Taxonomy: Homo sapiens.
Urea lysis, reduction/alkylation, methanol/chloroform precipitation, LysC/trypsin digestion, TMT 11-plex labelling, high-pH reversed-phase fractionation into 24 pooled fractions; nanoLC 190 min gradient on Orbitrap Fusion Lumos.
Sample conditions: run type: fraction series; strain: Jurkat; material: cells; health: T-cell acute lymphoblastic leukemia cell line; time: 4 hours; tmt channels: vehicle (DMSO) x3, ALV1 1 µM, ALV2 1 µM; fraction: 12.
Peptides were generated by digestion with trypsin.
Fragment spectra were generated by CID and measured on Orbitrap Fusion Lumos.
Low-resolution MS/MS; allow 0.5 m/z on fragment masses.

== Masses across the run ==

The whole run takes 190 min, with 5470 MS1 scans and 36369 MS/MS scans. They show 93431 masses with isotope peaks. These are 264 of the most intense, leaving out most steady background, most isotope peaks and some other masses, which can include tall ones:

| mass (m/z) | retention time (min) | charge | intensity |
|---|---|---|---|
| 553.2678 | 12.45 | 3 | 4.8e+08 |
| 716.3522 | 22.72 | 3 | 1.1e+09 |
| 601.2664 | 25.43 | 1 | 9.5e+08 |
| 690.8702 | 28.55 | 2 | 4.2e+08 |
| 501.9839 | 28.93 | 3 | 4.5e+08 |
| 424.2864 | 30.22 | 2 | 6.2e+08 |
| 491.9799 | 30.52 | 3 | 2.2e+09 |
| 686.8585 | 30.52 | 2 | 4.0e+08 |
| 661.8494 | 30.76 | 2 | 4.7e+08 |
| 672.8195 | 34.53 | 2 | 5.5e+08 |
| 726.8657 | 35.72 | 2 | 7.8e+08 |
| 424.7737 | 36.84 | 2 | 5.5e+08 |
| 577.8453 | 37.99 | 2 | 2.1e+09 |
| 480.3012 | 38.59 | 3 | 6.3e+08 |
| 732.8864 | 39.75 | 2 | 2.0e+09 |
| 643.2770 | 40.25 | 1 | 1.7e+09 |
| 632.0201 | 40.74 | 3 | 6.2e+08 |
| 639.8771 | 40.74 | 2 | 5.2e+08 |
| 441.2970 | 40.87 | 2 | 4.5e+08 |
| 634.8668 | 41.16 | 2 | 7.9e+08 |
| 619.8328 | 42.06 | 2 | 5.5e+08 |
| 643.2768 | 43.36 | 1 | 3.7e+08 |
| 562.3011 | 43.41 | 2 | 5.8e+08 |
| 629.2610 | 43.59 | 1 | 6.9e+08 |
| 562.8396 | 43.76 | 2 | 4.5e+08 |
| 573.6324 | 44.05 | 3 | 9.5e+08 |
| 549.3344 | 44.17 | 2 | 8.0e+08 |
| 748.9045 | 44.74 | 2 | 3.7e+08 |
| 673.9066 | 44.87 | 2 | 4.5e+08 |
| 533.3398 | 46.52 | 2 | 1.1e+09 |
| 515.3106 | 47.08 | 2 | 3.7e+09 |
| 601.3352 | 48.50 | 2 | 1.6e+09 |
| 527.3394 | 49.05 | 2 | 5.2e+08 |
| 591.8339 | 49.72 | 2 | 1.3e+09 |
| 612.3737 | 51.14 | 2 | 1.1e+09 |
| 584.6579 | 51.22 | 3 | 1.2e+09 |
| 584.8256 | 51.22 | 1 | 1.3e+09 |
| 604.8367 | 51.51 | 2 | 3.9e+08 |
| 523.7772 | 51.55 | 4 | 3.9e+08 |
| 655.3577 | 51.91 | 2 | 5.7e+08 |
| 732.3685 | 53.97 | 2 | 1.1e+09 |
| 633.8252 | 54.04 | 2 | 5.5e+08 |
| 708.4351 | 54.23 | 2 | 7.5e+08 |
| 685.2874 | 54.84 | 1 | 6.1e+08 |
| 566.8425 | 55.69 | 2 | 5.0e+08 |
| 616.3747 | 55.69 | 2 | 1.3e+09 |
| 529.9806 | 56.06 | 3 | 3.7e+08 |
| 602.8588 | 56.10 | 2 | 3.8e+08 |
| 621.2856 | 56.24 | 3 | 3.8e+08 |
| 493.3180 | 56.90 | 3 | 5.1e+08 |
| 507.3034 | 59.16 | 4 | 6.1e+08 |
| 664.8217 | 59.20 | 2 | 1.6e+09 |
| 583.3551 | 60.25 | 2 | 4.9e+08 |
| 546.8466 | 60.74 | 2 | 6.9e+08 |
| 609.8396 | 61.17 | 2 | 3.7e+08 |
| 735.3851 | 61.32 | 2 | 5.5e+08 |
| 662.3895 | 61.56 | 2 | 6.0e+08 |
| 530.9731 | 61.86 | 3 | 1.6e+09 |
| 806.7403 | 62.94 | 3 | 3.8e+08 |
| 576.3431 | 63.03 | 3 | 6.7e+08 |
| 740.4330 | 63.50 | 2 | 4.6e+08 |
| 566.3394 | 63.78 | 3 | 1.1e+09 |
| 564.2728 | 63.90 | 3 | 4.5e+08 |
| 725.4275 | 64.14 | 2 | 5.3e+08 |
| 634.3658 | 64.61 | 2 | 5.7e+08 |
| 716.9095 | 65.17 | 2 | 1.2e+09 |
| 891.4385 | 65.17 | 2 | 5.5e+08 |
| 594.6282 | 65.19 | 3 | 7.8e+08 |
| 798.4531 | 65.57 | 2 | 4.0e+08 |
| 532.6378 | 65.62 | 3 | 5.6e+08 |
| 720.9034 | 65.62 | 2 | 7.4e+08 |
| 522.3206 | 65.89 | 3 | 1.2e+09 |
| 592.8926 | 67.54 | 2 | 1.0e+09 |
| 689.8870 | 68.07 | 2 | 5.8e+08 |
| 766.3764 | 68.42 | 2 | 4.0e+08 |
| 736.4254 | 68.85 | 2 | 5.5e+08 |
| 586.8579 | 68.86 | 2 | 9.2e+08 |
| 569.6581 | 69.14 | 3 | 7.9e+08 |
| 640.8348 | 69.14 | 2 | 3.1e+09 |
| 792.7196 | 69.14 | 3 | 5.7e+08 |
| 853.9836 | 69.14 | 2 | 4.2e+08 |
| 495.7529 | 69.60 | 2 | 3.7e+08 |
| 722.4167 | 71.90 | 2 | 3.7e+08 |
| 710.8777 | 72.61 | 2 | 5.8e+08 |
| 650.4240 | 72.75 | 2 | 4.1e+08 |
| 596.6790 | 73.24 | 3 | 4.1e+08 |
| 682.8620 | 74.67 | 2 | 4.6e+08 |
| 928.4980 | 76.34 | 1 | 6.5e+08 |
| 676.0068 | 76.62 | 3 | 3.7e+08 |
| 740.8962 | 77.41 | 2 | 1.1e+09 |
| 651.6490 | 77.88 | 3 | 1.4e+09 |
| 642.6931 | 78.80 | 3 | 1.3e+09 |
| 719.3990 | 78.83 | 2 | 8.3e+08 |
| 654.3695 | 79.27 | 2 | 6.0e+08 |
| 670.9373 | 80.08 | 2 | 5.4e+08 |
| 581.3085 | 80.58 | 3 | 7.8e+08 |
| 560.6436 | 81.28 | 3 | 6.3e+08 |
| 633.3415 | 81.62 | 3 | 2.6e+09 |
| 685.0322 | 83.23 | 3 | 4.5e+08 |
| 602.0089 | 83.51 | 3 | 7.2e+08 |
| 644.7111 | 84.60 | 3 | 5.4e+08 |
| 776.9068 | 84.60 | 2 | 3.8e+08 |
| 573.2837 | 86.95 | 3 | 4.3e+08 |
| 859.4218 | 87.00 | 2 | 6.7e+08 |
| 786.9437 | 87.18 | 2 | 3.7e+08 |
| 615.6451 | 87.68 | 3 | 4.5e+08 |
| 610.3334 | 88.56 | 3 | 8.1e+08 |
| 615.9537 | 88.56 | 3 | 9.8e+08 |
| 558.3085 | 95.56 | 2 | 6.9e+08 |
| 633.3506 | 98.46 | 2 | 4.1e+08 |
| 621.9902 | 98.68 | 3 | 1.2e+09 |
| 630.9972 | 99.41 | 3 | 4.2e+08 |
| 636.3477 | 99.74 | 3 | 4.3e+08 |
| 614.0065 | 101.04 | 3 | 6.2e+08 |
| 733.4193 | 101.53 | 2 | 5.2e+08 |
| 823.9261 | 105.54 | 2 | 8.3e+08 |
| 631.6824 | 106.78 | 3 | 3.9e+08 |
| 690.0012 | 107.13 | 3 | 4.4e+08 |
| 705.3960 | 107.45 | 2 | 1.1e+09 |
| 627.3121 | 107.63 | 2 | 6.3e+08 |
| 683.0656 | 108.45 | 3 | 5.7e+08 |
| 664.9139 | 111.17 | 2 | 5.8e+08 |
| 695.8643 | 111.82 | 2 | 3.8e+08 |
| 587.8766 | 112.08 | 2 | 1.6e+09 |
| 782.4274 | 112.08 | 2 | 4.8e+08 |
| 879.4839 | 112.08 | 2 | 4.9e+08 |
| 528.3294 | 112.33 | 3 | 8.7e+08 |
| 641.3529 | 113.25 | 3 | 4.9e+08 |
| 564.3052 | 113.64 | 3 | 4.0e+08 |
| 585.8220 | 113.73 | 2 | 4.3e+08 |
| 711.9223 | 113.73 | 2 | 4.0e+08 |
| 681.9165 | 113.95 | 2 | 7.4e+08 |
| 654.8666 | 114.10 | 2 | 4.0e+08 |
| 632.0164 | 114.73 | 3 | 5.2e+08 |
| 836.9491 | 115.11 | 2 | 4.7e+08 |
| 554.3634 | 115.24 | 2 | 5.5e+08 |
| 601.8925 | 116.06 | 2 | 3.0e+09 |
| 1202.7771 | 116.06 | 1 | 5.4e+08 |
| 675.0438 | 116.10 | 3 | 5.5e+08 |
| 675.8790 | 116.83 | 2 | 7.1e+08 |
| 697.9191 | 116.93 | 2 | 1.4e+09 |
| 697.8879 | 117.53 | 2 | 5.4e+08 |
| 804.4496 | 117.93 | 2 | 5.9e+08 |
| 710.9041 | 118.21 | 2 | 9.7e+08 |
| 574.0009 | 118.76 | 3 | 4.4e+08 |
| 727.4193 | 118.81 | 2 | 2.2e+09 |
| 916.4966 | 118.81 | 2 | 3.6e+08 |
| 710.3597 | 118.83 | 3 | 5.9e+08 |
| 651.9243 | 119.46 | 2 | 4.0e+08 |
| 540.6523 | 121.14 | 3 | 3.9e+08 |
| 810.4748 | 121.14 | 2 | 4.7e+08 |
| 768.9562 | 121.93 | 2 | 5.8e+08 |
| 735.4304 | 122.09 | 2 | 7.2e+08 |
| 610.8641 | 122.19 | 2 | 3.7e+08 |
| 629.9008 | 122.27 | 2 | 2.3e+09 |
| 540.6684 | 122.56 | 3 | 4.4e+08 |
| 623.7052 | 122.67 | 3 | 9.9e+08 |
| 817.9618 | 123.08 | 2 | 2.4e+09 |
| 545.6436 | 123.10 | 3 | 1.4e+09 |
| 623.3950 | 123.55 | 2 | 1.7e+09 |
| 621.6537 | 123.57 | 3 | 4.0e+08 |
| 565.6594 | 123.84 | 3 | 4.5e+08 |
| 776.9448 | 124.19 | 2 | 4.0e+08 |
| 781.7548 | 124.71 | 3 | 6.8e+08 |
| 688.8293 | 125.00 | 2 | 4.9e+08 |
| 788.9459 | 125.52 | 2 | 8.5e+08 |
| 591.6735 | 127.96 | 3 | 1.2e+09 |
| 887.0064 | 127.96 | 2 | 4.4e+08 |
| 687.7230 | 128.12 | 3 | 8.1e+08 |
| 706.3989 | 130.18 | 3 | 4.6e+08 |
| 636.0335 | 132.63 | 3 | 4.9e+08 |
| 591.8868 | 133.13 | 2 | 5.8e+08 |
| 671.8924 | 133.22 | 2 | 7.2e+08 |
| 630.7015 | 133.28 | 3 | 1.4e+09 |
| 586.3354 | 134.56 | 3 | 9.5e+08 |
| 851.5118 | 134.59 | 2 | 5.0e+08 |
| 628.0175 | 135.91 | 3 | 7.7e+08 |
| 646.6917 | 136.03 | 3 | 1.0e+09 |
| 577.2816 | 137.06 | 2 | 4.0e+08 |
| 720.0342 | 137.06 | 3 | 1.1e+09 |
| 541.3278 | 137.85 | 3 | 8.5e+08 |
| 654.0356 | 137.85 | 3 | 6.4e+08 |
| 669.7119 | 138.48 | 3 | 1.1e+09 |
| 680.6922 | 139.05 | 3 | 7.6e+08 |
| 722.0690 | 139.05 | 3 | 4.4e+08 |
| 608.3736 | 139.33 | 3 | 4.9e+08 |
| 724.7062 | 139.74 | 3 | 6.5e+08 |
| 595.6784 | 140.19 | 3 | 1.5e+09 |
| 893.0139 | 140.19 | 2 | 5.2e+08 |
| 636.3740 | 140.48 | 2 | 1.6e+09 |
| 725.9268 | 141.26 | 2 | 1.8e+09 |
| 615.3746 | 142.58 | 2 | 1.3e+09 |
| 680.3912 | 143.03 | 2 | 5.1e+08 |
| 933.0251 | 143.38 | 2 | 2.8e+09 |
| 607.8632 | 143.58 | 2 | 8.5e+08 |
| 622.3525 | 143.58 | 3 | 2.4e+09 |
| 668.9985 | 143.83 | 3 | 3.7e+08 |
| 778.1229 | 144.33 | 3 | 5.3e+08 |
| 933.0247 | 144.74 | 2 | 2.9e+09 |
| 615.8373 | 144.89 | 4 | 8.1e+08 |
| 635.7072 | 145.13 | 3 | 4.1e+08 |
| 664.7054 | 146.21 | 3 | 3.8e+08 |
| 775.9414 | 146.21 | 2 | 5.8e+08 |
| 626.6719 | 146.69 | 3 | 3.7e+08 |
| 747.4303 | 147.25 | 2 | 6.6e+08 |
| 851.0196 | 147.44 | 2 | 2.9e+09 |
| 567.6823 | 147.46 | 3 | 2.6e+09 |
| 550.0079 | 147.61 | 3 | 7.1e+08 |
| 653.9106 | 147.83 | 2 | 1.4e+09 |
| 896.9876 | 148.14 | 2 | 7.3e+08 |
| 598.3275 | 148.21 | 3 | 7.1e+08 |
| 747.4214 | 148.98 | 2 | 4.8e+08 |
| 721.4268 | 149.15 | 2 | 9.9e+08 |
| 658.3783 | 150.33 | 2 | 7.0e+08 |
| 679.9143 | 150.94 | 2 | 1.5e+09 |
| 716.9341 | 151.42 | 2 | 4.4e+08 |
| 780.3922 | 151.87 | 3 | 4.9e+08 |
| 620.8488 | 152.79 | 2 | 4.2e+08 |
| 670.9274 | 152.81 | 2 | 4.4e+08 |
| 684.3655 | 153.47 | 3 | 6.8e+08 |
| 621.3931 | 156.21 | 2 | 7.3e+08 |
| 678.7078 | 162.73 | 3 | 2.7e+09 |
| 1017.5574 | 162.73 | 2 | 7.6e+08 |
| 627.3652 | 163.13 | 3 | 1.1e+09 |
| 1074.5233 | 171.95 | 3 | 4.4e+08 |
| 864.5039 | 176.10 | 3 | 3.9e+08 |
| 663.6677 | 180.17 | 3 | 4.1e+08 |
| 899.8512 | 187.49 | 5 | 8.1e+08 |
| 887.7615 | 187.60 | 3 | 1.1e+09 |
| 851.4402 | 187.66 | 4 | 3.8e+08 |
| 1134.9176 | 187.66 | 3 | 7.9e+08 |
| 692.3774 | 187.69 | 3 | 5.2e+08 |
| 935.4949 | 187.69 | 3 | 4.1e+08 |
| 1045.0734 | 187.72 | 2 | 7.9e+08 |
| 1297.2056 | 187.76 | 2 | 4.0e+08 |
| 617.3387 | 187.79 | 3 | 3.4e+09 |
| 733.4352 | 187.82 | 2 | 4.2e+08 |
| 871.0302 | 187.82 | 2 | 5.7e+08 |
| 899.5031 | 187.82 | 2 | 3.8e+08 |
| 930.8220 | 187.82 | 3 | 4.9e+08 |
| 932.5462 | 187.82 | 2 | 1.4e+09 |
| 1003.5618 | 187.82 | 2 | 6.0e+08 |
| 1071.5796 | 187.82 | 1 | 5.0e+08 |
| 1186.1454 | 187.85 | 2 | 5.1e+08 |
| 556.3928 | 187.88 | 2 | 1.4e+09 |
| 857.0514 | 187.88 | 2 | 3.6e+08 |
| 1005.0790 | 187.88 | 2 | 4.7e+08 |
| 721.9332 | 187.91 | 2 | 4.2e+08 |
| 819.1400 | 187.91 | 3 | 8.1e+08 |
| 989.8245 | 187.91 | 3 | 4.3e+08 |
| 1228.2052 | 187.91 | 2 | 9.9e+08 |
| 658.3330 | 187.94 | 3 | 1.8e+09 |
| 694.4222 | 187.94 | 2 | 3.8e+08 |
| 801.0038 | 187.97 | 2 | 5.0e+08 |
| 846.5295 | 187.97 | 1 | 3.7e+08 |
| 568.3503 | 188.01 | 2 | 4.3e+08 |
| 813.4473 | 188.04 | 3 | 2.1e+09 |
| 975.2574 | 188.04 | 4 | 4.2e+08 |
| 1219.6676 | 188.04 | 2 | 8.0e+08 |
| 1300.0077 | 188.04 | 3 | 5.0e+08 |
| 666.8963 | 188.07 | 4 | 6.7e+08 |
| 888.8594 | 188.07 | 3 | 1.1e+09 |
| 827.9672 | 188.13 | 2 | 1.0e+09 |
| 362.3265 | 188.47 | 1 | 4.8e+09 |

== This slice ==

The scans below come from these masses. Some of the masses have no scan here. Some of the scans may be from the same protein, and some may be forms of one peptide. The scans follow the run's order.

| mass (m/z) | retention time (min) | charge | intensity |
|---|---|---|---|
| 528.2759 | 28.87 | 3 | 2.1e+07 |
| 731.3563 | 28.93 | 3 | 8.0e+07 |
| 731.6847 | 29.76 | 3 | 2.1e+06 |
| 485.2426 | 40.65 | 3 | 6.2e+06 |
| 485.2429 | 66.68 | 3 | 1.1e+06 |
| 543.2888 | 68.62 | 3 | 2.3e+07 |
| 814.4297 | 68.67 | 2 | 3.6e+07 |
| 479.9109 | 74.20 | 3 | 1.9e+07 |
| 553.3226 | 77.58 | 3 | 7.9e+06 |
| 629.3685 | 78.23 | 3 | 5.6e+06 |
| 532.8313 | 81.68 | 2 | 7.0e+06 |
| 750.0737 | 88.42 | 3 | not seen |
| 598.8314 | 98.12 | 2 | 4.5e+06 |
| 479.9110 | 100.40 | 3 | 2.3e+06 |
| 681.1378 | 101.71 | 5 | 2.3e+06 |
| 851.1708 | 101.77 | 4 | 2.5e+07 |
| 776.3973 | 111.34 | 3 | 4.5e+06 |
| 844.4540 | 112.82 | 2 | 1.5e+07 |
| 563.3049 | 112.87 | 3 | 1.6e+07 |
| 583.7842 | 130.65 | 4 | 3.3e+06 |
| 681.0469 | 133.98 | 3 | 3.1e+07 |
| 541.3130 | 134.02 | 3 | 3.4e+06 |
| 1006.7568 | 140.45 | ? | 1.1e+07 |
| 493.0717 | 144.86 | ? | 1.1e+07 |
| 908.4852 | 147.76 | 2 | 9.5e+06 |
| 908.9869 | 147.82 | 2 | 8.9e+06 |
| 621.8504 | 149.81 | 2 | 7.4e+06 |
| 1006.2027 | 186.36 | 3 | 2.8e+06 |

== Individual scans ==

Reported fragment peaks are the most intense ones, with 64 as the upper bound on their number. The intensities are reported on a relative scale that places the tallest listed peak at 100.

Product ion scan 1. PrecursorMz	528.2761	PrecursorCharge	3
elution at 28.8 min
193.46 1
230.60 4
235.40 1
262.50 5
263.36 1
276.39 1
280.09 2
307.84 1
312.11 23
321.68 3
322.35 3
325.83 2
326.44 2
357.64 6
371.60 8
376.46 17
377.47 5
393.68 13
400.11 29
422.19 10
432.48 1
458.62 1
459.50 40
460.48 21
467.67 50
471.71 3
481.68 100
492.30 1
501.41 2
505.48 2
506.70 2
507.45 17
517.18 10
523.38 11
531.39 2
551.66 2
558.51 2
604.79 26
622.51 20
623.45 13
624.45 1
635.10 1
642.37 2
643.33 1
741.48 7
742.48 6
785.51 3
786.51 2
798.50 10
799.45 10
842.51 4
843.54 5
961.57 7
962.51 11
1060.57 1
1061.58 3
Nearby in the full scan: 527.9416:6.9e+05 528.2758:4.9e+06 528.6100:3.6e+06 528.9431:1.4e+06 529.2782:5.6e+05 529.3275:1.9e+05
Proposed peptides:
#1 (tmt)-HDC(cam)VGYVM(ox)K(tmt), high
Protein: Ubiquitin carboxyl-terminal hydrolase 11 (USP11, P51784)
Marked peaks: 262.50 y2(2+), 312.11 y3(2+), 321.68 b3(2+), 376.46 y1, 377.47 y1 M+1, 393.68 y4(2+), 400.11 b5(2+), 422.19 y5(2+), 481.68 b6(2+), 505.48 y2-H2O, 523.38 y2, 622.51 y3, 642.37 b3, 741.48 b4, 785.51 y4, 798.50 b5, 842.51 y5, 961.57 b6

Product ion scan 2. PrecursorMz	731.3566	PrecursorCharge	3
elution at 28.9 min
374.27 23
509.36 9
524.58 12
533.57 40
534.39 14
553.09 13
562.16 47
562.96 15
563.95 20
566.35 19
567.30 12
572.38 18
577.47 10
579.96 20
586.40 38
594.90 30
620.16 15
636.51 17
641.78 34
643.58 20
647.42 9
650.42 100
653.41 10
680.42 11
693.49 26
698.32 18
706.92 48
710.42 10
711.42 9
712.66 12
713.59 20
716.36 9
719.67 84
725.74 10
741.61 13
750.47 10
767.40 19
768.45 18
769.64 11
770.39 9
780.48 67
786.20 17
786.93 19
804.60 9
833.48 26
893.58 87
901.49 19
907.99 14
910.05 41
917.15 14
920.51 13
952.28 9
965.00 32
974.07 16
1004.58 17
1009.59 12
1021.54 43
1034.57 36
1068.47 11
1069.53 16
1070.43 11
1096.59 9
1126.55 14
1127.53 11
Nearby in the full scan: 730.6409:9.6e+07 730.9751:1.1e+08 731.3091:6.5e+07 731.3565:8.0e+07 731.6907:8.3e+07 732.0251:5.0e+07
Proposed peptides:
#1 (tmt)-ESSNSVSNHQLSGFDQAR, high
Protein: HBS1-like protein (HBS1L, Q9Y450)
Marked peaks: 374.27 y3, 579.96 y10(2+), 586.40 b9(2+), 636.51 y5, 647.42 b4, 650.42 b10(2+), 680.42 y12(2+), 693.49 y6, 706.92 b11(2+), 725.74 precursor-H2O(3+), 741.61 b12-H2O(2+), 750.47 b12(2+), 780.48 y7, 833.48 b6, 893.58 y8, 910.05 b15(2+), 920.51 b7, 965.00 b16-H2O(2+), 974.07 b16(2+), 1004.58 y9-NH3, 1009.59 b17(2+), 1021.54 y9, 1034.57 b8

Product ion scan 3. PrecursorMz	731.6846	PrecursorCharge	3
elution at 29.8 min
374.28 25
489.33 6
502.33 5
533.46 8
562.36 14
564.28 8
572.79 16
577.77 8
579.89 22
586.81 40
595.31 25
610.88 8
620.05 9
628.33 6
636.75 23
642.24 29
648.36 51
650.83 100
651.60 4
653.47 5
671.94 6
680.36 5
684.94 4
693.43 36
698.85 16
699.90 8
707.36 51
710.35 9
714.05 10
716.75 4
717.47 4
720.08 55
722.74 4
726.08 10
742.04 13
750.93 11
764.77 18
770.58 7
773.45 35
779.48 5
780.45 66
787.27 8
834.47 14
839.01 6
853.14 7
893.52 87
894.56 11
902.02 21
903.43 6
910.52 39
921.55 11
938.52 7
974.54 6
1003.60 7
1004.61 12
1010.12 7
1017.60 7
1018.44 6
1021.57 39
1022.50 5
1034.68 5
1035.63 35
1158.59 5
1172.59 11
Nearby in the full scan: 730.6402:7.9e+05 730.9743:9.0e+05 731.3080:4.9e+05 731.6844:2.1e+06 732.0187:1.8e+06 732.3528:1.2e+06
Compared with scan 2, this peptide measures about 0.98 Da heavier. Recurring here: that scan's b16(2+), y3, y6, y7, y8, y9, y10(2+) and y12(2+).
Proposed peptides:
#1 (tmt)-ESSN(deam)SVSNHQLSGFDQAR, high
Protein: HBS1-like protein (HBS1L, Q9Y450)
Marked peaks: 374.28 y3, 489.33 y4, 502.33 y9-H2O(2+), 533.46 b3, 579.89 y10(2+), 586.81 b9(2+), 636.75 y11(2+), 648.36 b4, 650.83 b10(2+), 680.36 y12(2+), 693.43 y6, 707.36 b11(2+), 717.47 b5-H2O, 726.08 precursor-H2O(3+), 742.04 b12-H2O(2+), 750.93 b12(2+), 770.58 b13-H2O(2+), 773.45 y14(2+), 779.48 b13(2+), 780.45 y7, 834.47 b6, 853.14 b14(2+), 893.52 y8, 894.56 y8 M+1, 903.43 b7-H2O, 910.52 b15(2+), 921.55 b7, 974.54 b16(2+), 1003.60 y9-H2O, 1010.12 b17(2+), 1017.60 b8-H2O, 1021.57 y9, 1022.50 y9 M+1, 1035.63 b8, 1158.59 y10, 1172.59 b9

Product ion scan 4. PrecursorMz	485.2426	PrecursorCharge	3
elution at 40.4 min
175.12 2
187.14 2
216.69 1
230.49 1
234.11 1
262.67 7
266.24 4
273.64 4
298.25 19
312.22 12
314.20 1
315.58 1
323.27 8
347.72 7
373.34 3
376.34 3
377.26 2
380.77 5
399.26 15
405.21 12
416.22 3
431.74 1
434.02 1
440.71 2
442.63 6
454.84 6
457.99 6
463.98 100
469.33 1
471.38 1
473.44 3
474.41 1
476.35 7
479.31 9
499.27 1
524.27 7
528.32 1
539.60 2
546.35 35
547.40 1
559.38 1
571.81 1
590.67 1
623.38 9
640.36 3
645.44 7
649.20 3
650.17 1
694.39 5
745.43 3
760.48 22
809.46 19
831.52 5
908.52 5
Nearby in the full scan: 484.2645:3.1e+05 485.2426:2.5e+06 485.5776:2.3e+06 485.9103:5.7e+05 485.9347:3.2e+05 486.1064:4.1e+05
Proposed peptides:
#1 (tmt)-M(ox)M(ox)VADVFSHR, high
Protein: Ubiquitin carboxyl-terminal hydrolase 11 (USP11, P51784)
Marked peaks: 312.22 y2, 323.27 y5(2+), 380.77 y6(2+), 399.26 y3, 405.21 b5(2+), 416.22 y7(2+), 454.84 b6(2+), 479.31 precursor-H2O(3+), 524.27 b2, 546.35 y4, 547.40 y4 M+1, 623.38 b3, 640.36 b9(2+), 645.44 y5, 694.39 b4, 760.48 y6, 809.46 b5, 831.52 y7, 908.52 b6

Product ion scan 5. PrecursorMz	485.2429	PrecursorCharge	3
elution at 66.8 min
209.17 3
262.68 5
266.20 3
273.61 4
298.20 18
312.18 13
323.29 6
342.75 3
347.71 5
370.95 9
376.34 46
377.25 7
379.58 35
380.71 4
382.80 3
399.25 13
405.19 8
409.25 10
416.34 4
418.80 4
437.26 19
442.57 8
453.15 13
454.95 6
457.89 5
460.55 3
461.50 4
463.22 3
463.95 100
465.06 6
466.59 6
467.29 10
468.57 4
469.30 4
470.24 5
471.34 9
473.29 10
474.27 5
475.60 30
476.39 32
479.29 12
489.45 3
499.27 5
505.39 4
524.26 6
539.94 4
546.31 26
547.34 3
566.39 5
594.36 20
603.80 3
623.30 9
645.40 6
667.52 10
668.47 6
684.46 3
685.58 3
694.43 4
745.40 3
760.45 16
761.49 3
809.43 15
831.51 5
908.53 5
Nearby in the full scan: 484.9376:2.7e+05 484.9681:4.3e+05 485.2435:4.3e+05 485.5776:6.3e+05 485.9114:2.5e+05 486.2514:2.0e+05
Same precursor as scan 4, but 26 min later. Shared peaks include that scan's y2, y3, y4, y5, y5(2+), y6, y7 and y7(2+).
Proposed peptides:
#1 (tmt)-M(ox)M(ox)VADVFSHR, high
Protein: Ubiquitin carboxyl-terminal hydrolase 11 (USP11, P51784)
Marked peaks: 312.18 y2, 323.29 y5(2+), 399.25 y3, 405.19 b5(2+), 416.34 y7(2+), 479.29 precursor-H2O(3+), 524.26 b2, 546.31 y4, 547.34 y4 M+1, 623.30 b3, 645.40 y5, 694.43 b4, 760.45 y6, 761.49 y6 M+1, 809.43 b5, 831.51 y7, 908.53 b6

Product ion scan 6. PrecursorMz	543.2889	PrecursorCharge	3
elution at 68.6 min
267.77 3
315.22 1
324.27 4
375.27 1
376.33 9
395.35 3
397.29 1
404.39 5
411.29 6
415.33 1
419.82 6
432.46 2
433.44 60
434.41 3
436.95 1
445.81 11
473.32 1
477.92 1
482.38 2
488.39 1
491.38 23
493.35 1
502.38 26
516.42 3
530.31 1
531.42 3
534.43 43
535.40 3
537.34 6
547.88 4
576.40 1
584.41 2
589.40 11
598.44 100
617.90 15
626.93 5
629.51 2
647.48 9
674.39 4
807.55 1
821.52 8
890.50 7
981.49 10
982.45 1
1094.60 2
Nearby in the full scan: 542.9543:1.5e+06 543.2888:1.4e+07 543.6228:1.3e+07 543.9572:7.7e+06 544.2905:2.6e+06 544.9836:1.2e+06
Proposed peptides:
#1 (tmt)-DQGSGFC(cam)ITGK(tmt), high
Protein: HBS1-like protein (HBS1L, Q9Y450)
Marked peaks: 267.77 y3(2+), 324.27 y4(2+), 376.33 y1, 395.35 y5-H2O(2+), 404.39 y5(2+), 411.29 b6(2+), 433.44 y2, 434.41 y2 M+1, 473.32 b2, 482.38 b7-H2O(2+), 491.38 b7(2+), 502.38 a3, 516.42 y3-H2O, 530.31 b3, 534.43 y3, 535.40 y3 M+1, 537.34 precursor-H2O(3+), 547.88 b8(2+), 589.40 a4 or b9-H2O(2+), 598.44 b9(2+), 617.90 b10-H2O(2+), 626.93 b10(2+), 647.48 y4, 674.39 b5, 807.55 y5, 821.52 b6, 981.49 b7, 982.45 b7 M+1, 1094.60 b8

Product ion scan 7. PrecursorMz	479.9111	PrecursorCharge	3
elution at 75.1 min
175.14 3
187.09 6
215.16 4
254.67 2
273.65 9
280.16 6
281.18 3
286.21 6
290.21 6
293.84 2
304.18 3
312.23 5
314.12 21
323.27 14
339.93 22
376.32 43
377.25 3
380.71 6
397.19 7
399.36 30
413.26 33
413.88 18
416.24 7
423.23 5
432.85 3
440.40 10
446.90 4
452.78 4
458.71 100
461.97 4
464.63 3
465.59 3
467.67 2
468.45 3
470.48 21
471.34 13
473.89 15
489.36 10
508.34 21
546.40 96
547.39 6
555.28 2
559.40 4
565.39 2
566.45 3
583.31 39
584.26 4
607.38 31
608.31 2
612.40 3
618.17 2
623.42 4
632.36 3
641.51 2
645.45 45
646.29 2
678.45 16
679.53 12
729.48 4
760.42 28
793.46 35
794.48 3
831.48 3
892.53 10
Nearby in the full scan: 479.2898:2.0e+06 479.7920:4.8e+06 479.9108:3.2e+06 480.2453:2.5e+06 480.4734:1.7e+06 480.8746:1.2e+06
Against scan 4, this peptide measures about 15.99 Da lighter. Shared peaks include scan 4's y2, y3, y4, y5, y5(2+), y6 and y7. Shifted by that mass: scan 4's b2 to 508.34, b3 to 607.38, b4 to 678.45, b5 to 793.46, b6 to 892.53.
Proposed peptides:
#1 (tmt)-M(ox)MVADVFSHR, medium
#2 (tmt)-MM(ox)VADVFSHR, very low
Protein: Ubiquitin carboxyl-terminal hydrolase 11 (USP11, P51784)
Marked peaks, assuming the first: 175.14 y1, 273.65 y4(2+), 312.23 y2, 323.27 y5(2+), 339.93 b4(2+), 399.36 y3, 446.90 b6(2+), 508.34 b2, 546.40 y4, 547.39 y4 M+1, 607.38 b3, 608.31 b3 M+1, 632.36 b9(2+), 645.45 y5, 646.29 y5 M+1, 678.45 b4, 760.42 y6, 793.46 b5, 794.48 b5 M+1, 831.48 y7, 892.53 b6

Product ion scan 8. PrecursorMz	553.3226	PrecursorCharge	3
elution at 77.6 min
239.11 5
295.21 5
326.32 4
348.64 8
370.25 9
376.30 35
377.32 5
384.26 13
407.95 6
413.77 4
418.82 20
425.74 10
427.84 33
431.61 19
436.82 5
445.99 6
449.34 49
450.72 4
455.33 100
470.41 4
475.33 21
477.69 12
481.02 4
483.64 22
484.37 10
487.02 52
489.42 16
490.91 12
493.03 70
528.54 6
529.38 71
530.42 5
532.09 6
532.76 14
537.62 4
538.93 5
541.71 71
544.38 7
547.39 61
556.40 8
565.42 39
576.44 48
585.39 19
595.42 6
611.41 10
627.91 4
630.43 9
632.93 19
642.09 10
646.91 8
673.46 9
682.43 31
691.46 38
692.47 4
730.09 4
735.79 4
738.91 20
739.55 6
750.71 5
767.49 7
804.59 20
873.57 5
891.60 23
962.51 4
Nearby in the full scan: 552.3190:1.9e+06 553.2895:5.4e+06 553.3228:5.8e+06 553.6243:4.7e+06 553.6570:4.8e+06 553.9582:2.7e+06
Proposed peptides:
#1 (tmt)-LADTHSLDSLK(tmt), high
Protein: Kelch-like protein 6 (KLHL6, Q8WZ60)
Marked peaks: 376.30 y1, 377.32 y1 M+1, 384.26 b5(2+), 418.82 b6-H2O(2+), 427.84 b6(2+), 475.33 b7-H2O(2+), 484.37 b7(2+), 489.42 y2, 529.38 b3, 530.42 b3 M+1, 541.71 b8(2+), 547.39 precursor-H2O(3+), 556.40 y8-H2O(2+), 565.42 y8(2+), 576.44 y3, 585.39 b9(2+), 630.43 b4, 632.93 b10-H2O(2+), 642.09 b10(2+), 673.46 y4-H2O, 691.46 y4, 692.47 y4 M+1, 767.49 b5, 804.59 y5, 873.57 y6-H2O, 891.60 y6

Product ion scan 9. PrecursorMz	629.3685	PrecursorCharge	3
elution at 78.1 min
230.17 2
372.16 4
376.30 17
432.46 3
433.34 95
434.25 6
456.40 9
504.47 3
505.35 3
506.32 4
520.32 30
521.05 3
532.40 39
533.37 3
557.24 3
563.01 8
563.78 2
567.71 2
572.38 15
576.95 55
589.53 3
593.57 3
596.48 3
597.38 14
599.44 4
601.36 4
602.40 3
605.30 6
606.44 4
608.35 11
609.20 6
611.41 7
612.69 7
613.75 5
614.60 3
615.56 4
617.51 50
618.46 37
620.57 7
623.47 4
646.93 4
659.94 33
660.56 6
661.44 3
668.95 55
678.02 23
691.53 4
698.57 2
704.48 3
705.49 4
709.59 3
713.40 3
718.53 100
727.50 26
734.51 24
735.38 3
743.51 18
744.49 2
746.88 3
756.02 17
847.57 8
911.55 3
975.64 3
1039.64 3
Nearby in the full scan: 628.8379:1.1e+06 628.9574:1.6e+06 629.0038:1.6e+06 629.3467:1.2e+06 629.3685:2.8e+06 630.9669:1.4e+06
Proposed peptides:
#1 (tmt)-THFQPAQLTTVGK(tmt), high
Protein: Adenylosuccinate lyase (ADSL, P30566)
Marked peaks: 376.30 y1, 433.34 y2, 434.25 y2 M+1, 456.40 b6(2+), 520.32 b7(2+), 532.40 y3, 533.37 y3 M+1, 572.38 y9(2+), 576.95 b8(2+), 597.38 b3-H2O, 668.95 b10-H2O(2+), 678.02 b10(2+), 718.53 b11-H2O(2+), 727.50 b11(2+), 734.51 y5, 735.38 y5 M+1, 743.51 b4, 744.49 b4 M+1, 756.02 b12(2+), 847.57 y6, 911.55 b6, 975.64 y7, 1039.64 b7

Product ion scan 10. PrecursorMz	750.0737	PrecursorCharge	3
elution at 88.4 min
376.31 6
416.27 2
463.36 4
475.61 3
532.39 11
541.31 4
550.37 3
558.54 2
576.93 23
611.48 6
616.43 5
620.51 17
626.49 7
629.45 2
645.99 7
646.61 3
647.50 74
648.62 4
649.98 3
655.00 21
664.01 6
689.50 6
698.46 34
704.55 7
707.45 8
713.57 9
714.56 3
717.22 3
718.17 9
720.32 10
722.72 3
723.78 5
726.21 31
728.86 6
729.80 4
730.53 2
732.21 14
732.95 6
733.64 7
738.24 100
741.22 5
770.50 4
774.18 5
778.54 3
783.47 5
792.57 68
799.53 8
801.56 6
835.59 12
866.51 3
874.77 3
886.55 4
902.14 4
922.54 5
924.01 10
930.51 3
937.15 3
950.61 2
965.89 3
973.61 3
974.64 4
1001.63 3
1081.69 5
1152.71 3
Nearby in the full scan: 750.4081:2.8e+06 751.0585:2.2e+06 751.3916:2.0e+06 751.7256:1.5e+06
Proposed peptides:
#1 (tmt)-DAPISPASIASSSSTPSSK(tmt), high
Protein: Transducin-like enhancer protein 4 (TLE4, Q04727)
Marked peaks: 376.31 y1, 416.27 b2, 463.36 y2, 532.39 y3-H2O or b9-H2O(2+), 550.37 y3, 576.93 b10(2+), 620.51 b11(2+), 626.49 b4, 629.45 y4-H2O, 647.50 y4, 648.62 y4 M+1, 655.00 b12-H2O(2+), 698.46 b13-H2O(2+), 707.45 b13(2+), 713.57 b5, 714.56 b5 M+1, 720.32 y13(2+), 730.53 y5-H2O, 792.57 b6-H2O or b15-H2O(2+), 801.56 b15(2+), 835.59 y6, 922.54 y7, 950.61 b8-H2O, 1081.69 b9, 1152.71 b10

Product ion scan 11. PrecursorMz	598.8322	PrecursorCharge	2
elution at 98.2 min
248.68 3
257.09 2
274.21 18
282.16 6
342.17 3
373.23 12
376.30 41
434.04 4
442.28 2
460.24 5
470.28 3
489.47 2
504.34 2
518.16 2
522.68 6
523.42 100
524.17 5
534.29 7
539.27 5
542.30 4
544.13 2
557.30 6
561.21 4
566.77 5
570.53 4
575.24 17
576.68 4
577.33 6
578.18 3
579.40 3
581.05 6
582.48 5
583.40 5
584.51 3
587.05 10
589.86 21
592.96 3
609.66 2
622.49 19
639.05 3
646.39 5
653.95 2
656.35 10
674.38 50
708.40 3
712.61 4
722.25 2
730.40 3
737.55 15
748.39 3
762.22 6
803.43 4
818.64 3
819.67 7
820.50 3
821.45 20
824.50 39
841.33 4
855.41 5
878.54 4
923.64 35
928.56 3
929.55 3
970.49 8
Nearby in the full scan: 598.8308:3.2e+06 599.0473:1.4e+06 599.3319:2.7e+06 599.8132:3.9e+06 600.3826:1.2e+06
Proposed peptides:
#1 LC(cam)VSDVFK(tmt), high
Protein: HBS1-like protein (HBS1L, Q9Y450)
Marked peaks: 274.21 b2, 373.23 b3, 376.30 y1, 442.28 b4-H2O, 460.24 b4, 523.42 y2, 557.30 b5-H2O, 575.24 b5, 589.86 precursor-H2O(2+), 622.49 y3, 646.39 a6, 656.35 b6-H2O, 674.38 b6, 737.55 y4, 803.43 b7-H2O, 821.45 b7, 824.50 y5, 923.64 y6

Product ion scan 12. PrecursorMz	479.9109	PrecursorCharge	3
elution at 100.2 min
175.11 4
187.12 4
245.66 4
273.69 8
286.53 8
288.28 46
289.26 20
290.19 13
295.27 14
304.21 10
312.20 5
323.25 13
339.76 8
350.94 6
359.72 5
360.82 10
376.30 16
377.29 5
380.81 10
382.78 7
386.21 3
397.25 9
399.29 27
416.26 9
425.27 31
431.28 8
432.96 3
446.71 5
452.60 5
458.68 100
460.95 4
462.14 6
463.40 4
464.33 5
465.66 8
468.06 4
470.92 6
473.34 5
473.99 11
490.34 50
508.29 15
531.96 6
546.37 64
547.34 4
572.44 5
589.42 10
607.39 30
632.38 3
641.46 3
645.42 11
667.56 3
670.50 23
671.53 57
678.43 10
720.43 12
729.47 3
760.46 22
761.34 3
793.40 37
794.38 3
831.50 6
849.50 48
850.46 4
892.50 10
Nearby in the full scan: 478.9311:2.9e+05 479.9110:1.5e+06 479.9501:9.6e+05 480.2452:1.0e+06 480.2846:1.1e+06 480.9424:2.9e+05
Against scan 4, this peptide measures about 16.00 Da lighter. The peaks in common include scan 4's y3, y4, y5, y5(2+), y6, y6(2+), y7 and y7(2+). Shifted by that mass, divided by the ion's charge: scan 4's b2 to 508.29, b3 to 607.39, b4 to 678.43, b5 to 793.40, b5(2+) to 397.25.
Proposed peptides:
#1 (tmt)-M(ox)MVADVFSHR, medium
#2 (tmt)-MM(ox)VADVFSHR, very low
Protein: Ubiquitin carboxyl-terminal hydrolase 11 (USP11, P51784)
Marked peaks, assuming the first: 175.11 y1, 273.69 y4(2+), 295.27 y2-NH3 or b3-H2O(2+), 312.20 y2, 323.25 y5(2+), 380.81 y6(2+), 397.25 b5(2+), 399.29 y3, 416.26 y7(2+), 465.66 y8(2+), 473.99 precursor-H2O(3+), 490.34 b2-H2O, 508.29 b2, 546.37 y4, 547.34 y4 M+1, 589.42 b3-H2O, 607.39 b3, 632.38 b9(2+), 645.42 y5, 678.43 b4, 760.46 y6, 761.34 y6 M+1, 793.40 b5, 794.38 b5 M+1, 831.50 y7, 892.50 b6

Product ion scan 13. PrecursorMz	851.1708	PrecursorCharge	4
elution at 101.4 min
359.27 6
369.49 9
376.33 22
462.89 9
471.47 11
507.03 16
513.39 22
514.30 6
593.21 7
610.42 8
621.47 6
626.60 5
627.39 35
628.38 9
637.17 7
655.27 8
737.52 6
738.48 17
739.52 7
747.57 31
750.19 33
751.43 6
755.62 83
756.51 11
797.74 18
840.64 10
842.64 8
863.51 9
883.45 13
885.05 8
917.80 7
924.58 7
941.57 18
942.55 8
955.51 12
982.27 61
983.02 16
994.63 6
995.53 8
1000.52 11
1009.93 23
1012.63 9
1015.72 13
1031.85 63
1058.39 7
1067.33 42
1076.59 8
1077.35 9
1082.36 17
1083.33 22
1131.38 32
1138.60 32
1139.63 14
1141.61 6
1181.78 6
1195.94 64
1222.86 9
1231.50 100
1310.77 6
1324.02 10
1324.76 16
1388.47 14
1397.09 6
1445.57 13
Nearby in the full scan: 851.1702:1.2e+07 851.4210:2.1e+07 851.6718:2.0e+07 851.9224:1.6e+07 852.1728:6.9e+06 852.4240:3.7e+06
Proposed peptides:
#1 (tmt)-EYVELC(cam)DAAGRPDQEVAQEAWQNHK(tmt), high
Protein: Ubiquitin carboxyl-terminal hydrolase 11 (USP11, P51784)
Marked peaks: 359.27 b1, 376.33 y1, 471.47 y5(2+), 507.03 y6(2+), 513.39 y2, 514.30 y2 M+1, 610.42 y3-NH3, 621.47 b3, 627.39 y3, 628.38 y3 M+1, 637.17 y14(3+), 737.52 y4-H2O, 738.48 y4-NH3, 739.52 y4-NH3 M+1, 747.57 b11(2+), 755.62 y4 or y18(3+), 863.51 b5, 885.05 y21(3+), 917.80 b14(2+), 924.58 y5-NH3, 941.57 y5, 942.55 y5 M+1, 982.27 b15(2+), 994.63 y6-H2O, 995.53 y6-NH3 or a6, 1012.63 y6, 1031.85 b16(2+), 1067.33 b17(2+), 1131.38 b18(2+), 1138.60 b7, 1139.63 b7 M+1, 1141.61 y7, 1195.94 b19(2+), 1231.50 b20(2+), 1324.02 b21(2+), 1388.47 b22(2+), 1445.57 b23(2+)

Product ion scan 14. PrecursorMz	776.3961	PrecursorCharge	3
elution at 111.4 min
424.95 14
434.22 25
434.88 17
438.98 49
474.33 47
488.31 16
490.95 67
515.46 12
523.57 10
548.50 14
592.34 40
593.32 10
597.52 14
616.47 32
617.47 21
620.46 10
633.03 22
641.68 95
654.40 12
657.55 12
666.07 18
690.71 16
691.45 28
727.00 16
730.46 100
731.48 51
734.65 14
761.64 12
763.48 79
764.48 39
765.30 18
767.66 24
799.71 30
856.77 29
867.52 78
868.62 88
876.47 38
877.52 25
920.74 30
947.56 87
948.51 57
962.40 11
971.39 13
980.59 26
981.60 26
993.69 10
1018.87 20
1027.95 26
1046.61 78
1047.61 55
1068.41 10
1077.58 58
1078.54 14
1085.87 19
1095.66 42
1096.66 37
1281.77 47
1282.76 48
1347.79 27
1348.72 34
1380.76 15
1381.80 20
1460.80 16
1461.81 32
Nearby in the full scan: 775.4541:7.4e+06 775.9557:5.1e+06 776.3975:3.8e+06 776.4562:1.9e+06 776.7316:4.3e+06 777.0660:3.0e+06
Proposed peptides:
#1 (tmt)-C(cam)SDGNIAVWDLHNQTLVR, high
Protein: Transducin-like enhancer protein 4 (TLE4, Q04727) (or a close relative)
Marked peaks: 488.31 y4, 490.95 y8(2+), 548.50 y9(2+), 592.34 b3, 593.32 b3 M+1, 616.47 y5, 641.68 y10(2+), 730.46 y6, 731.48 y6 M+1, 763.48 b5, 764.48 b5 M+1, 799.71 b12(2+), 856.77 b13(2+), 867.52 y7, 868.62 y15(2+), 876.47 b6, 877.52 b6 M+1, 920.74 b14(2+), 947.56 b7, 948.51 b7 M+1, 971.39 b15(2+), 980.59 y8, 1027.95 b16(2+), 1046.61 b8, 1047.61 b8 M+1, 1095.66 y9, 1096.66 y9 M+1, 1281.77 y10, 1282.76 y10 M+1, 1347.79 b10, 1380.76 y11, 1460.80 b11

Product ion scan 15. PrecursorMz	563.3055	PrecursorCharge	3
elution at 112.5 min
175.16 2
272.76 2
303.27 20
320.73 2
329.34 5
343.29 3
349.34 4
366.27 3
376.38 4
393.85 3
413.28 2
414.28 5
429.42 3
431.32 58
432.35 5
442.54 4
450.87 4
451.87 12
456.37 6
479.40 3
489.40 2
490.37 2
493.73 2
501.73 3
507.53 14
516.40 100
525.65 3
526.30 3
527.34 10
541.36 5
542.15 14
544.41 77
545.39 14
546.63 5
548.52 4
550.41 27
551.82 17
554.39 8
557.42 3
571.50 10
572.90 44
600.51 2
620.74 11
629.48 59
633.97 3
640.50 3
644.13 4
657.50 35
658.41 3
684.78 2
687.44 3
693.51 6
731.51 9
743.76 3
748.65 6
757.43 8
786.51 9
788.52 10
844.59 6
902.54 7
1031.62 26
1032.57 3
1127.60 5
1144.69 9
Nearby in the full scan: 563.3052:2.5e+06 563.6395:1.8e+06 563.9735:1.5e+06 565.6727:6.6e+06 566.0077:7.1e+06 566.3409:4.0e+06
Proposed peptides:
#1 (tmt)-LLDC(cam)GNELLQQR, high
Protein: RecQ-like DNA helicase BLM (BLM, P54132)
Marked peaks: 175.16 y1, 272.76 y4(2+), 303.27 y2, 329.34 y5(2+), 343.29 b1, 393.85 y6(2+), 413.28 y3-H2O, 414.28 y3-NH3, 431.32 y3, 432.35 y3 M+1, 450.87 y7(2+), 451.87 b6(2+), 456.37 b2, 479.40 y8(2+), 507.53 b7-H2O(2+), 516.40 b7(2+), 527.34 y4-NH3, 544.41 y4, 545.39 y4 M+1, 550.41 y9-H2O(2+), 554.39 b3-NH3, 571.50 b3, 572.90 b8(2+), 629.48 b9(2+), 640.50 y5-NH3, 657.50 y5, 658.41 y5 M+1, 693.51 b10(2+), 731.51 b4, 786.51 y6, 788.52 b5, 902.54 b6, 1031.62 b7, 1032.57 b7 M+1, 1127.60 b8-NH3, 1144.69 b8

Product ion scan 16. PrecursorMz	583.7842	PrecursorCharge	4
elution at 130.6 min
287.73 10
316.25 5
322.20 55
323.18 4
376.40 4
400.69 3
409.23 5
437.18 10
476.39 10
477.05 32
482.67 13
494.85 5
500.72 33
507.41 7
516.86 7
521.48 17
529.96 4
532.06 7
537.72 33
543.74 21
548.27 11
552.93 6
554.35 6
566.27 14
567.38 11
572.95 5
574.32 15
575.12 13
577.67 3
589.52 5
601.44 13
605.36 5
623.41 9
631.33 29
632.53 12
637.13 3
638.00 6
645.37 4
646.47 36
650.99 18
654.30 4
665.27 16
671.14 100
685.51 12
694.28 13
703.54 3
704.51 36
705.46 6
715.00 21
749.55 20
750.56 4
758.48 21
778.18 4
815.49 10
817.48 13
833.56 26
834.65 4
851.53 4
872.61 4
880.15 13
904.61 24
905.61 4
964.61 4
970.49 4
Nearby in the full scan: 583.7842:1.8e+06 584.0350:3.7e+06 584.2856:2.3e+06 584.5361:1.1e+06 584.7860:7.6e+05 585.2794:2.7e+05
Proposed peptides:
#1 (tmt)-FVIDEAHC(cam)VSQWGHDFR, high
Protein: RecQ-like DNA helicase BLM (BLM, P54132)
Marked peaks: 287.73 y4(2+), 316.25 y5(2+), 322.20 y2, 409.23 y6(2+), 437.18 y3, 476.39 b2, 477.05 y11(3+), 500.72 y12(3+), 516.86 y8(2+), 521.48 b7(2+), 543.74 y13(3+), 566.27 y9(2+), 574.32 y4, 589.52 b3, 601.44 b8(2+), 631.33 y5, 646.47 y10(2+), 650.99 b9(2+), 671.14 b15(3+), 685.51 b10-H2O(2+), 694.28 b10(2+), 704.51 b4, 705.46 b4 M+1, 715.00 y11(2+), 749.55 b11-H2O(2+), 758.48 b11(2+), 817.48 y6, 833.56 b5, 834.65 b5 M+1, 851.53 b12(2+), 872.61 y14(2+), 880.15 b13(2+), 904.61 b6, 905.61 b6 M+1

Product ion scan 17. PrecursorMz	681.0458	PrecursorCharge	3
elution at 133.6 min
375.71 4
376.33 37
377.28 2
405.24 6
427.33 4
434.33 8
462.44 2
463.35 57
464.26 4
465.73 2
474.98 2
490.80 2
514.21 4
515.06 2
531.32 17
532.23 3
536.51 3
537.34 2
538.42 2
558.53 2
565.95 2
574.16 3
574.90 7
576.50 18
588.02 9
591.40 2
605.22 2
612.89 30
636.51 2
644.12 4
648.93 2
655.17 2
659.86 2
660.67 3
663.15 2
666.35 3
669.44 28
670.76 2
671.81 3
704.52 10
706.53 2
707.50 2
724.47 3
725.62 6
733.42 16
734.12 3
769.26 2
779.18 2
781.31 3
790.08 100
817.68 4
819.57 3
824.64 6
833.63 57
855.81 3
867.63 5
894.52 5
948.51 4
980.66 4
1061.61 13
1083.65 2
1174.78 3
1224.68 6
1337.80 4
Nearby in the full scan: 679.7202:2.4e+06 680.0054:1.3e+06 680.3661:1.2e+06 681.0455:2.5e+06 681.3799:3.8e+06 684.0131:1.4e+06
Proposed peptides:
#1 (tmt)-TDSEATNIYLQLSK(tmt), high
Protein: RecQ-like DNA helicase BLM (BLM, P54132)
Marked peaks: 376.33 y1, 377.28 y1 M+1, 463.35 y2, 464.26 y2 M+1, 531.32 b8(2+), 558.53 y3-H2O, 576.50 y3, 612.89 b9(2+), 655.17 y9(2+), 669.44 b10(2+), 704.52 y4, 724.47 b11-H2O(2+), 733.42 b5, 790.08 b12(2+), 817.68 y5, 833.63 b13(2+), 948.51 b7, 980.66 y6, 1061.61 b8, 1224.68 b9, 1337.80 b10

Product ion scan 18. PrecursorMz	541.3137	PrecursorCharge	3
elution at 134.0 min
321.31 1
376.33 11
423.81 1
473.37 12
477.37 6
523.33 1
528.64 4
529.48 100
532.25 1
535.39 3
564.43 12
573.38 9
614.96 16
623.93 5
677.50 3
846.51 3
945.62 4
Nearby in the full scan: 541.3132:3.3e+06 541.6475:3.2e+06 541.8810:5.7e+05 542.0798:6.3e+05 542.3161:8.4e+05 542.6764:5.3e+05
Proposed peptides:
#1 (tmt)-QDLEMVLSTK(tmt), high
Protein: Centromere protein K (CENPK, Q9BS16)
Marked peaks: 376.33 y1, 473.37 b2, 477.37 y2, 529.48 b7(2+), 535.39 precursor-H2O(3+), 564.43 y3, 573.38 b8(2+), 614.96 b9-H2O(2+), 677.50 y4, 846.51 b5, 945.62 b6

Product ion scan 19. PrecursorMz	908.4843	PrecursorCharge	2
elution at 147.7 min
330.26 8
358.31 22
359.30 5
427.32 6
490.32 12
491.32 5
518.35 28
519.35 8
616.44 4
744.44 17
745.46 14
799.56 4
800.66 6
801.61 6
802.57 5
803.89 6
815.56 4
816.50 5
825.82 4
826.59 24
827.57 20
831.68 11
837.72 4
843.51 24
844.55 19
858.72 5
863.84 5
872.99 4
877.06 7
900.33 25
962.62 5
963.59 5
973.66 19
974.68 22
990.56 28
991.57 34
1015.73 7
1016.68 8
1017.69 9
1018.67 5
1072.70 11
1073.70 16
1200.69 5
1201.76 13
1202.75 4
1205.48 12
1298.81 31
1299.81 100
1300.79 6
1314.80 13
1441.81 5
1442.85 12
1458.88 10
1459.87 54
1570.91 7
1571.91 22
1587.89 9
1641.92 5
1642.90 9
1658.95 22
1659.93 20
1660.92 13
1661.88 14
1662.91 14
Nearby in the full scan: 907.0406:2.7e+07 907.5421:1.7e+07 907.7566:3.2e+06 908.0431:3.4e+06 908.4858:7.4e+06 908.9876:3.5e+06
Proposed peptides:
#1 (tmt)-QC(cam)PEVFPLLQEAR, high
Protein: Kelch-like protein 6 (KLHL6, Q8WZ60)
Marked peaks: 330.26 a1, 358.31 b1, 359.30 b1 M+1, 490.32 a2, 518.35 b2, 519.35 b2 M+1, 616.44 y5, 744.44 b4, 815.56 a5, 826.59 y7, 843.51 b5, 900.33 precursor-NH3(2+), 962.62 a6, 973.66 y8, 990.56 b6, 1072.70 y9, 1200.69 b8, 1201.76 y10, 1202.75 y10 M+1, 1298.81 y11, 1458.88 y12, 1570.91 b11, 1641.92 b12

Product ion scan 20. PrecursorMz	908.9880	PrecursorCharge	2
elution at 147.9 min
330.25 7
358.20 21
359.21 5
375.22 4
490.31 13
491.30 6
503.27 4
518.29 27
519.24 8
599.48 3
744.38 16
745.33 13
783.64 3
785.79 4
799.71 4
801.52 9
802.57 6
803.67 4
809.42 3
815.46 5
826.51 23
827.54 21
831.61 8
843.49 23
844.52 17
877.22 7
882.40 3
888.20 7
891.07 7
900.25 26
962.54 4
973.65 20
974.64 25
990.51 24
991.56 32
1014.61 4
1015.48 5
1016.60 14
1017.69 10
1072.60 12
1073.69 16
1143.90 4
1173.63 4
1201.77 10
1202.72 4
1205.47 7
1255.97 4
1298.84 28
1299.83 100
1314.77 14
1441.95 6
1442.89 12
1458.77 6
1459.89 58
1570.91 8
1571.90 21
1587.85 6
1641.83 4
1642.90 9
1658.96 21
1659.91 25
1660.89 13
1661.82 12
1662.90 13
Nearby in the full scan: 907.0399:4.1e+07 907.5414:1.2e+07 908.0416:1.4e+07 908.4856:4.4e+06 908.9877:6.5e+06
Proposed peptides:
#1 (tmt)-QC(cam)PEVFPLLQEAR isolated at M+1, high
Protein: Kelch-like protein 6 (KLHL6, Q8WZ60)
Marked peaks: 330.25 a1, 358.20 b1 or y3-NH3, 375.22 y3, 490.31 a2, 503.27 y4, 518.29 b2, 519.24 b2 M+1, 599.48 y5-NH3, 744.38 b4, 809.42 y7-NH3, 815.46 a5, 826.51 y7, 843.49 b5, 962.54 a6, 973.65 y8, 990.51 b6, 1072.60 y9, 1201.77 y10, 1202.72 y10 M+1, 1298.84 y11, 1458.77 y12, 1570.91 b11, 1641.83 b12

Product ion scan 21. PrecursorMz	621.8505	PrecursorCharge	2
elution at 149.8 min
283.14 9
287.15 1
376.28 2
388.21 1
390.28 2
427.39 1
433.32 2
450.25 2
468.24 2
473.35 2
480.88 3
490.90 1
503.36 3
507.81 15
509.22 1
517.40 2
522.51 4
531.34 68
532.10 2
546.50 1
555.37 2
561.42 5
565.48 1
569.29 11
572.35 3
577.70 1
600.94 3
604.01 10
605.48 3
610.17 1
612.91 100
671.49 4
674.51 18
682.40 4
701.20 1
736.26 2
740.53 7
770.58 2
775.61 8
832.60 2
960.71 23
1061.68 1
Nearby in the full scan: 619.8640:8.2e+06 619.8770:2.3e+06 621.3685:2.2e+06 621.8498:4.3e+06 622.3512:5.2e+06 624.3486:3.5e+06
Proposed peptides:
#1 (tmt)-AFIITGQTY, high
Protein: Adenylosuccinate lyase (ADSL, P30566)
Marked peaks: 283.14 y2, 468.24 y4, 561.42 b3, 569.29 y5, 612.91 precursor-H2O(2+), 674.51 b4, 682.40 y6, 775.61 b5, 832.60 b6, 960.71 b7, 1061.68 b8

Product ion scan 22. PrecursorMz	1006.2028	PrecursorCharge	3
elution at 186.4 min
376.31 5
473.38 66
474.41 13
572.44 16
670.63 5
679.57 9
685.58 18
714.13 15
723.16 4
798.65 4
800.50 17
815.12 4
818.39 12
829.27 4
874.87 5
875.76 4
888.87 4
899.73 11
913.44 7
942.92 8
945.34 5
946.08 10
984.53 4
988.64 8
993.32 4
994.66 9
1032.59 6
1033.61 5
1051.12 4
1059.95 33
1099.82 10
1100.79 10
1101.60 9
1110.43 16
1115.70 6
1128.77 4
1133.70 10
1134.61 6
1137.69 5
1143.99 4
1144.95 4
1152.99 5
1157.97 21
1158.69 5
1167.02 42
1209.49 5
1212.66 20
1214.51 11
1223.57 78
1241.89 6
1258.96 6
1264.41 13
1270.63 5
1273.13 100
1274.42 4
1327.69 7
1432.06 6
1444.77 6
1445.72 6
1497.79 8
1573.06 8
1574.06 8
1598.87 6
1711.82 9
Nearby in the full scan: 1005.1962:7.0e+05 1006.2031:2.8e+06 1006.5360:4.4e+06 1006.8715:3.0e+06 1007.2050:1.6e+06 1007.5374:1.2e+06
Proposed peptides:
#1 (tmt)-EESQDTLTHSSPSFNLDTLLVPK(tmt), high
Protein: C-myc promoter-binding protein (DENND4A, Q7Z401)
Marked peaks: 376.31 y1, 473.38 y2, 474.41 y2 M+1, 572.44 y3, 679.57 b10(2+), 685.58 y4, 714.13 b11-H2O(2+), 723.16 b11(2+), 798.65 y5, 800.50 b5-H2O, 818.39 b5, 899.73 y6, 1032.59 b7, 1033.61 b7 M+1, 1059.95 b17(2+), 1110.43 b18(2+), 1115.70 b8-H2O, 1133.70 b8, 1134.61 b8 M+1, 1157.97 y19(2+) or b19-H2O(2+), 1167.02 b19(2+), 1212.66 y20-H2O(2+), 1214.51 b20-H2O(2+) or b20-NH3(2+), 1223.57 b20(2+), 1241.89 y9, 1270.63 b9, 1273.13 b21(2+), 1444.77 b11, 1445.72 b11 M+1, 1573.06 y12, 1574.06 y12 M+1

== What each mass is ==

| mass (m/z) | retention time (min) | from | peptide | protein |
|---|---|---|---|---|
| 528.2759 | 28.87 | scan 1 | (tmt)-HDC(cam)VGYVM(ox)K(tmt) | USP11 |
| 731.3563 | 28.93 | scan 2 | (tmt)-ESSNSVSNHQLSGFDQAR | HBS1L |
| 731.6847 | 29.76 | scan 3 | (tmt)-ESSN(deam)SVSNHQLSGFDQAR | HBS1L |
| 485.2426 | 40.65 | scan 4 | (tmt)-M(ox)M(ox)VADVFSHR | USP11 |
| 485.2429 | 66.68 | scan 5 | (tmt)-M(ox)M(ox)VADVFSHR | USP11 |
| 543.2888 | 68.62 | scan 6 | (tmt)-DQGSGFC(cam)ITGK(tmt) | HBS1L |
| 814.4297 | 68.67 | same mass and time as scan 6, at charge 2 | (tmt)-DQGSGFC(cam)ITGK(tmt) | HBS1L |
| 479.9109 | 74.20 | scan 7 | (tmt)-M(ox)MVADVFSHR (site uncertain) | USP11 |
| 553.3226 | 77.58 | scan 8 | (tmt)-LADTHSLDSLK(tmt) | KLHL6 |
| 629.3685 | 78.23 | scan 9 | (tmt)-THFQPAQLTTVGK(tmt) | ADSL |
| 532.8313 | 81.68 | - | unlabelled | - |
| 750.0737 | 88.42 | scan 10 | (tmt)-DAPISPASIASSSSTPSSK(tmt) | TLE4 |
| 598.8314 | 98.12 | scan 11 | LC(cam)VSDVFK(tmt) | HBS1L |
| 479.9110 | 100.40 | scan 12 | (tmt)-M(ox)MVADVFSHR (site uncertain) | USP11 |
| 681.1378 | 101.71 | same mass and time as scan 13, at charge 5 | (tmt)-EYVELC(cam)DAAGRPDQEVAQEAWQNHK(tmt) | USP11 |
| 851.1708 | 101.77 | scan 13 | (tmt)-EYVELC(cam)DAAGRPDQEVAQEAWQNHK(tmt) | USP11 |
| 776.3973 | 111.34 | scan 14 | (tmt)-C(cam)SDGNIAVWDLHNQTLVR | TLE4 (or a close relative) |
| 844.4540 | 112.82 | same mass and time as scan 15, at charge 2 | (tmt)-LLDC(cam)GNELLQQR | BLM |
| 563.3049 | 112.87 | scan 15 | (tmt)-LLDC(cam)GNELLQQR | BLM |
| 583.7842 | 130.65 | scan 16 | (tmt)-FVIDEAHC(cam)VSQWGHDFR | BLM |
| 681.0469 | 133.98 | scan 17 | (tmt)-TDSEATNIYLQLSK(tmt) | BLM |
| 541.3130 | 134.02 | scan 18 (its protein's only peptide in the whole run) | (tmt)-QDLEMVLSTK(tmt) | CENPK (rests on one peptide) |
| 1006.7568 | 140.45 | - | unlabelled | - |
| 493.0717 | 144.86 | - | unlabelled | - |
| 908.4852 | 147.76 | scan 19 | (tmt)-QC(cam)PEVFPLLQEAR | KLHL6 |
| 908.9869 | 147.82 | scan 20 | (tmt)-QC(cam)PEVFPLLQEAR isolated at M+1 | KLHL6 |
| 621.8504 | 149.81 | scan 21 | (tmt)-AFIITGQTY | ADSL |
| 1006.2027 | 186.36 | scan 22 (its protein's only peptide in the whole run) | (tmt)-EESQDTLTHSSPSFNLDTLLVPK(tmt) | DENND4A (rests on one peptide) |

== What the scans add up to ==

- Scans 1, 4, 5, 7, 12 and 13: 3 peptides of Ubiquitin carboxyl-terminal hydrolase 11 (USP11, P51784). These scans cover residues 423-447, 540-549 and 767-775 of its 963 residues.
- Scans 2, 3, 6 and 11: 3 peptides of HBS1-like protein (HBS1L, Q9Y450). These scans cover residues 63-80 and 490-508 of its 684 residues.
- Scans 8, 19 and 20: 2 peptides of Kelch-like protein 6 (KLHL6, Q8WZ60). These scans cover residues 180-190 and 283-295 of its 621 residues.
- Scans 9 and 21: 2 peptides of Adenylosuccinate lyase (ADSL, P30566). These scans cover residues 158-170 and 235-243 of its 484 residues.
- Scans 10 and 14: 2 peptides of Transducin-like enhancer protein 4 (TLE4, Q04727). These scans cover residues 288-306 and 596-613 of its 773 residues. 1 of the peptides could also come from a close relative.
- Scans 15, 16 and 17: 3 peptides of RecQ-like DNA helicase BLM (BLM, P54132). These scans cover residues 393-404, 742-755 and 792-808 of its 1417 residues.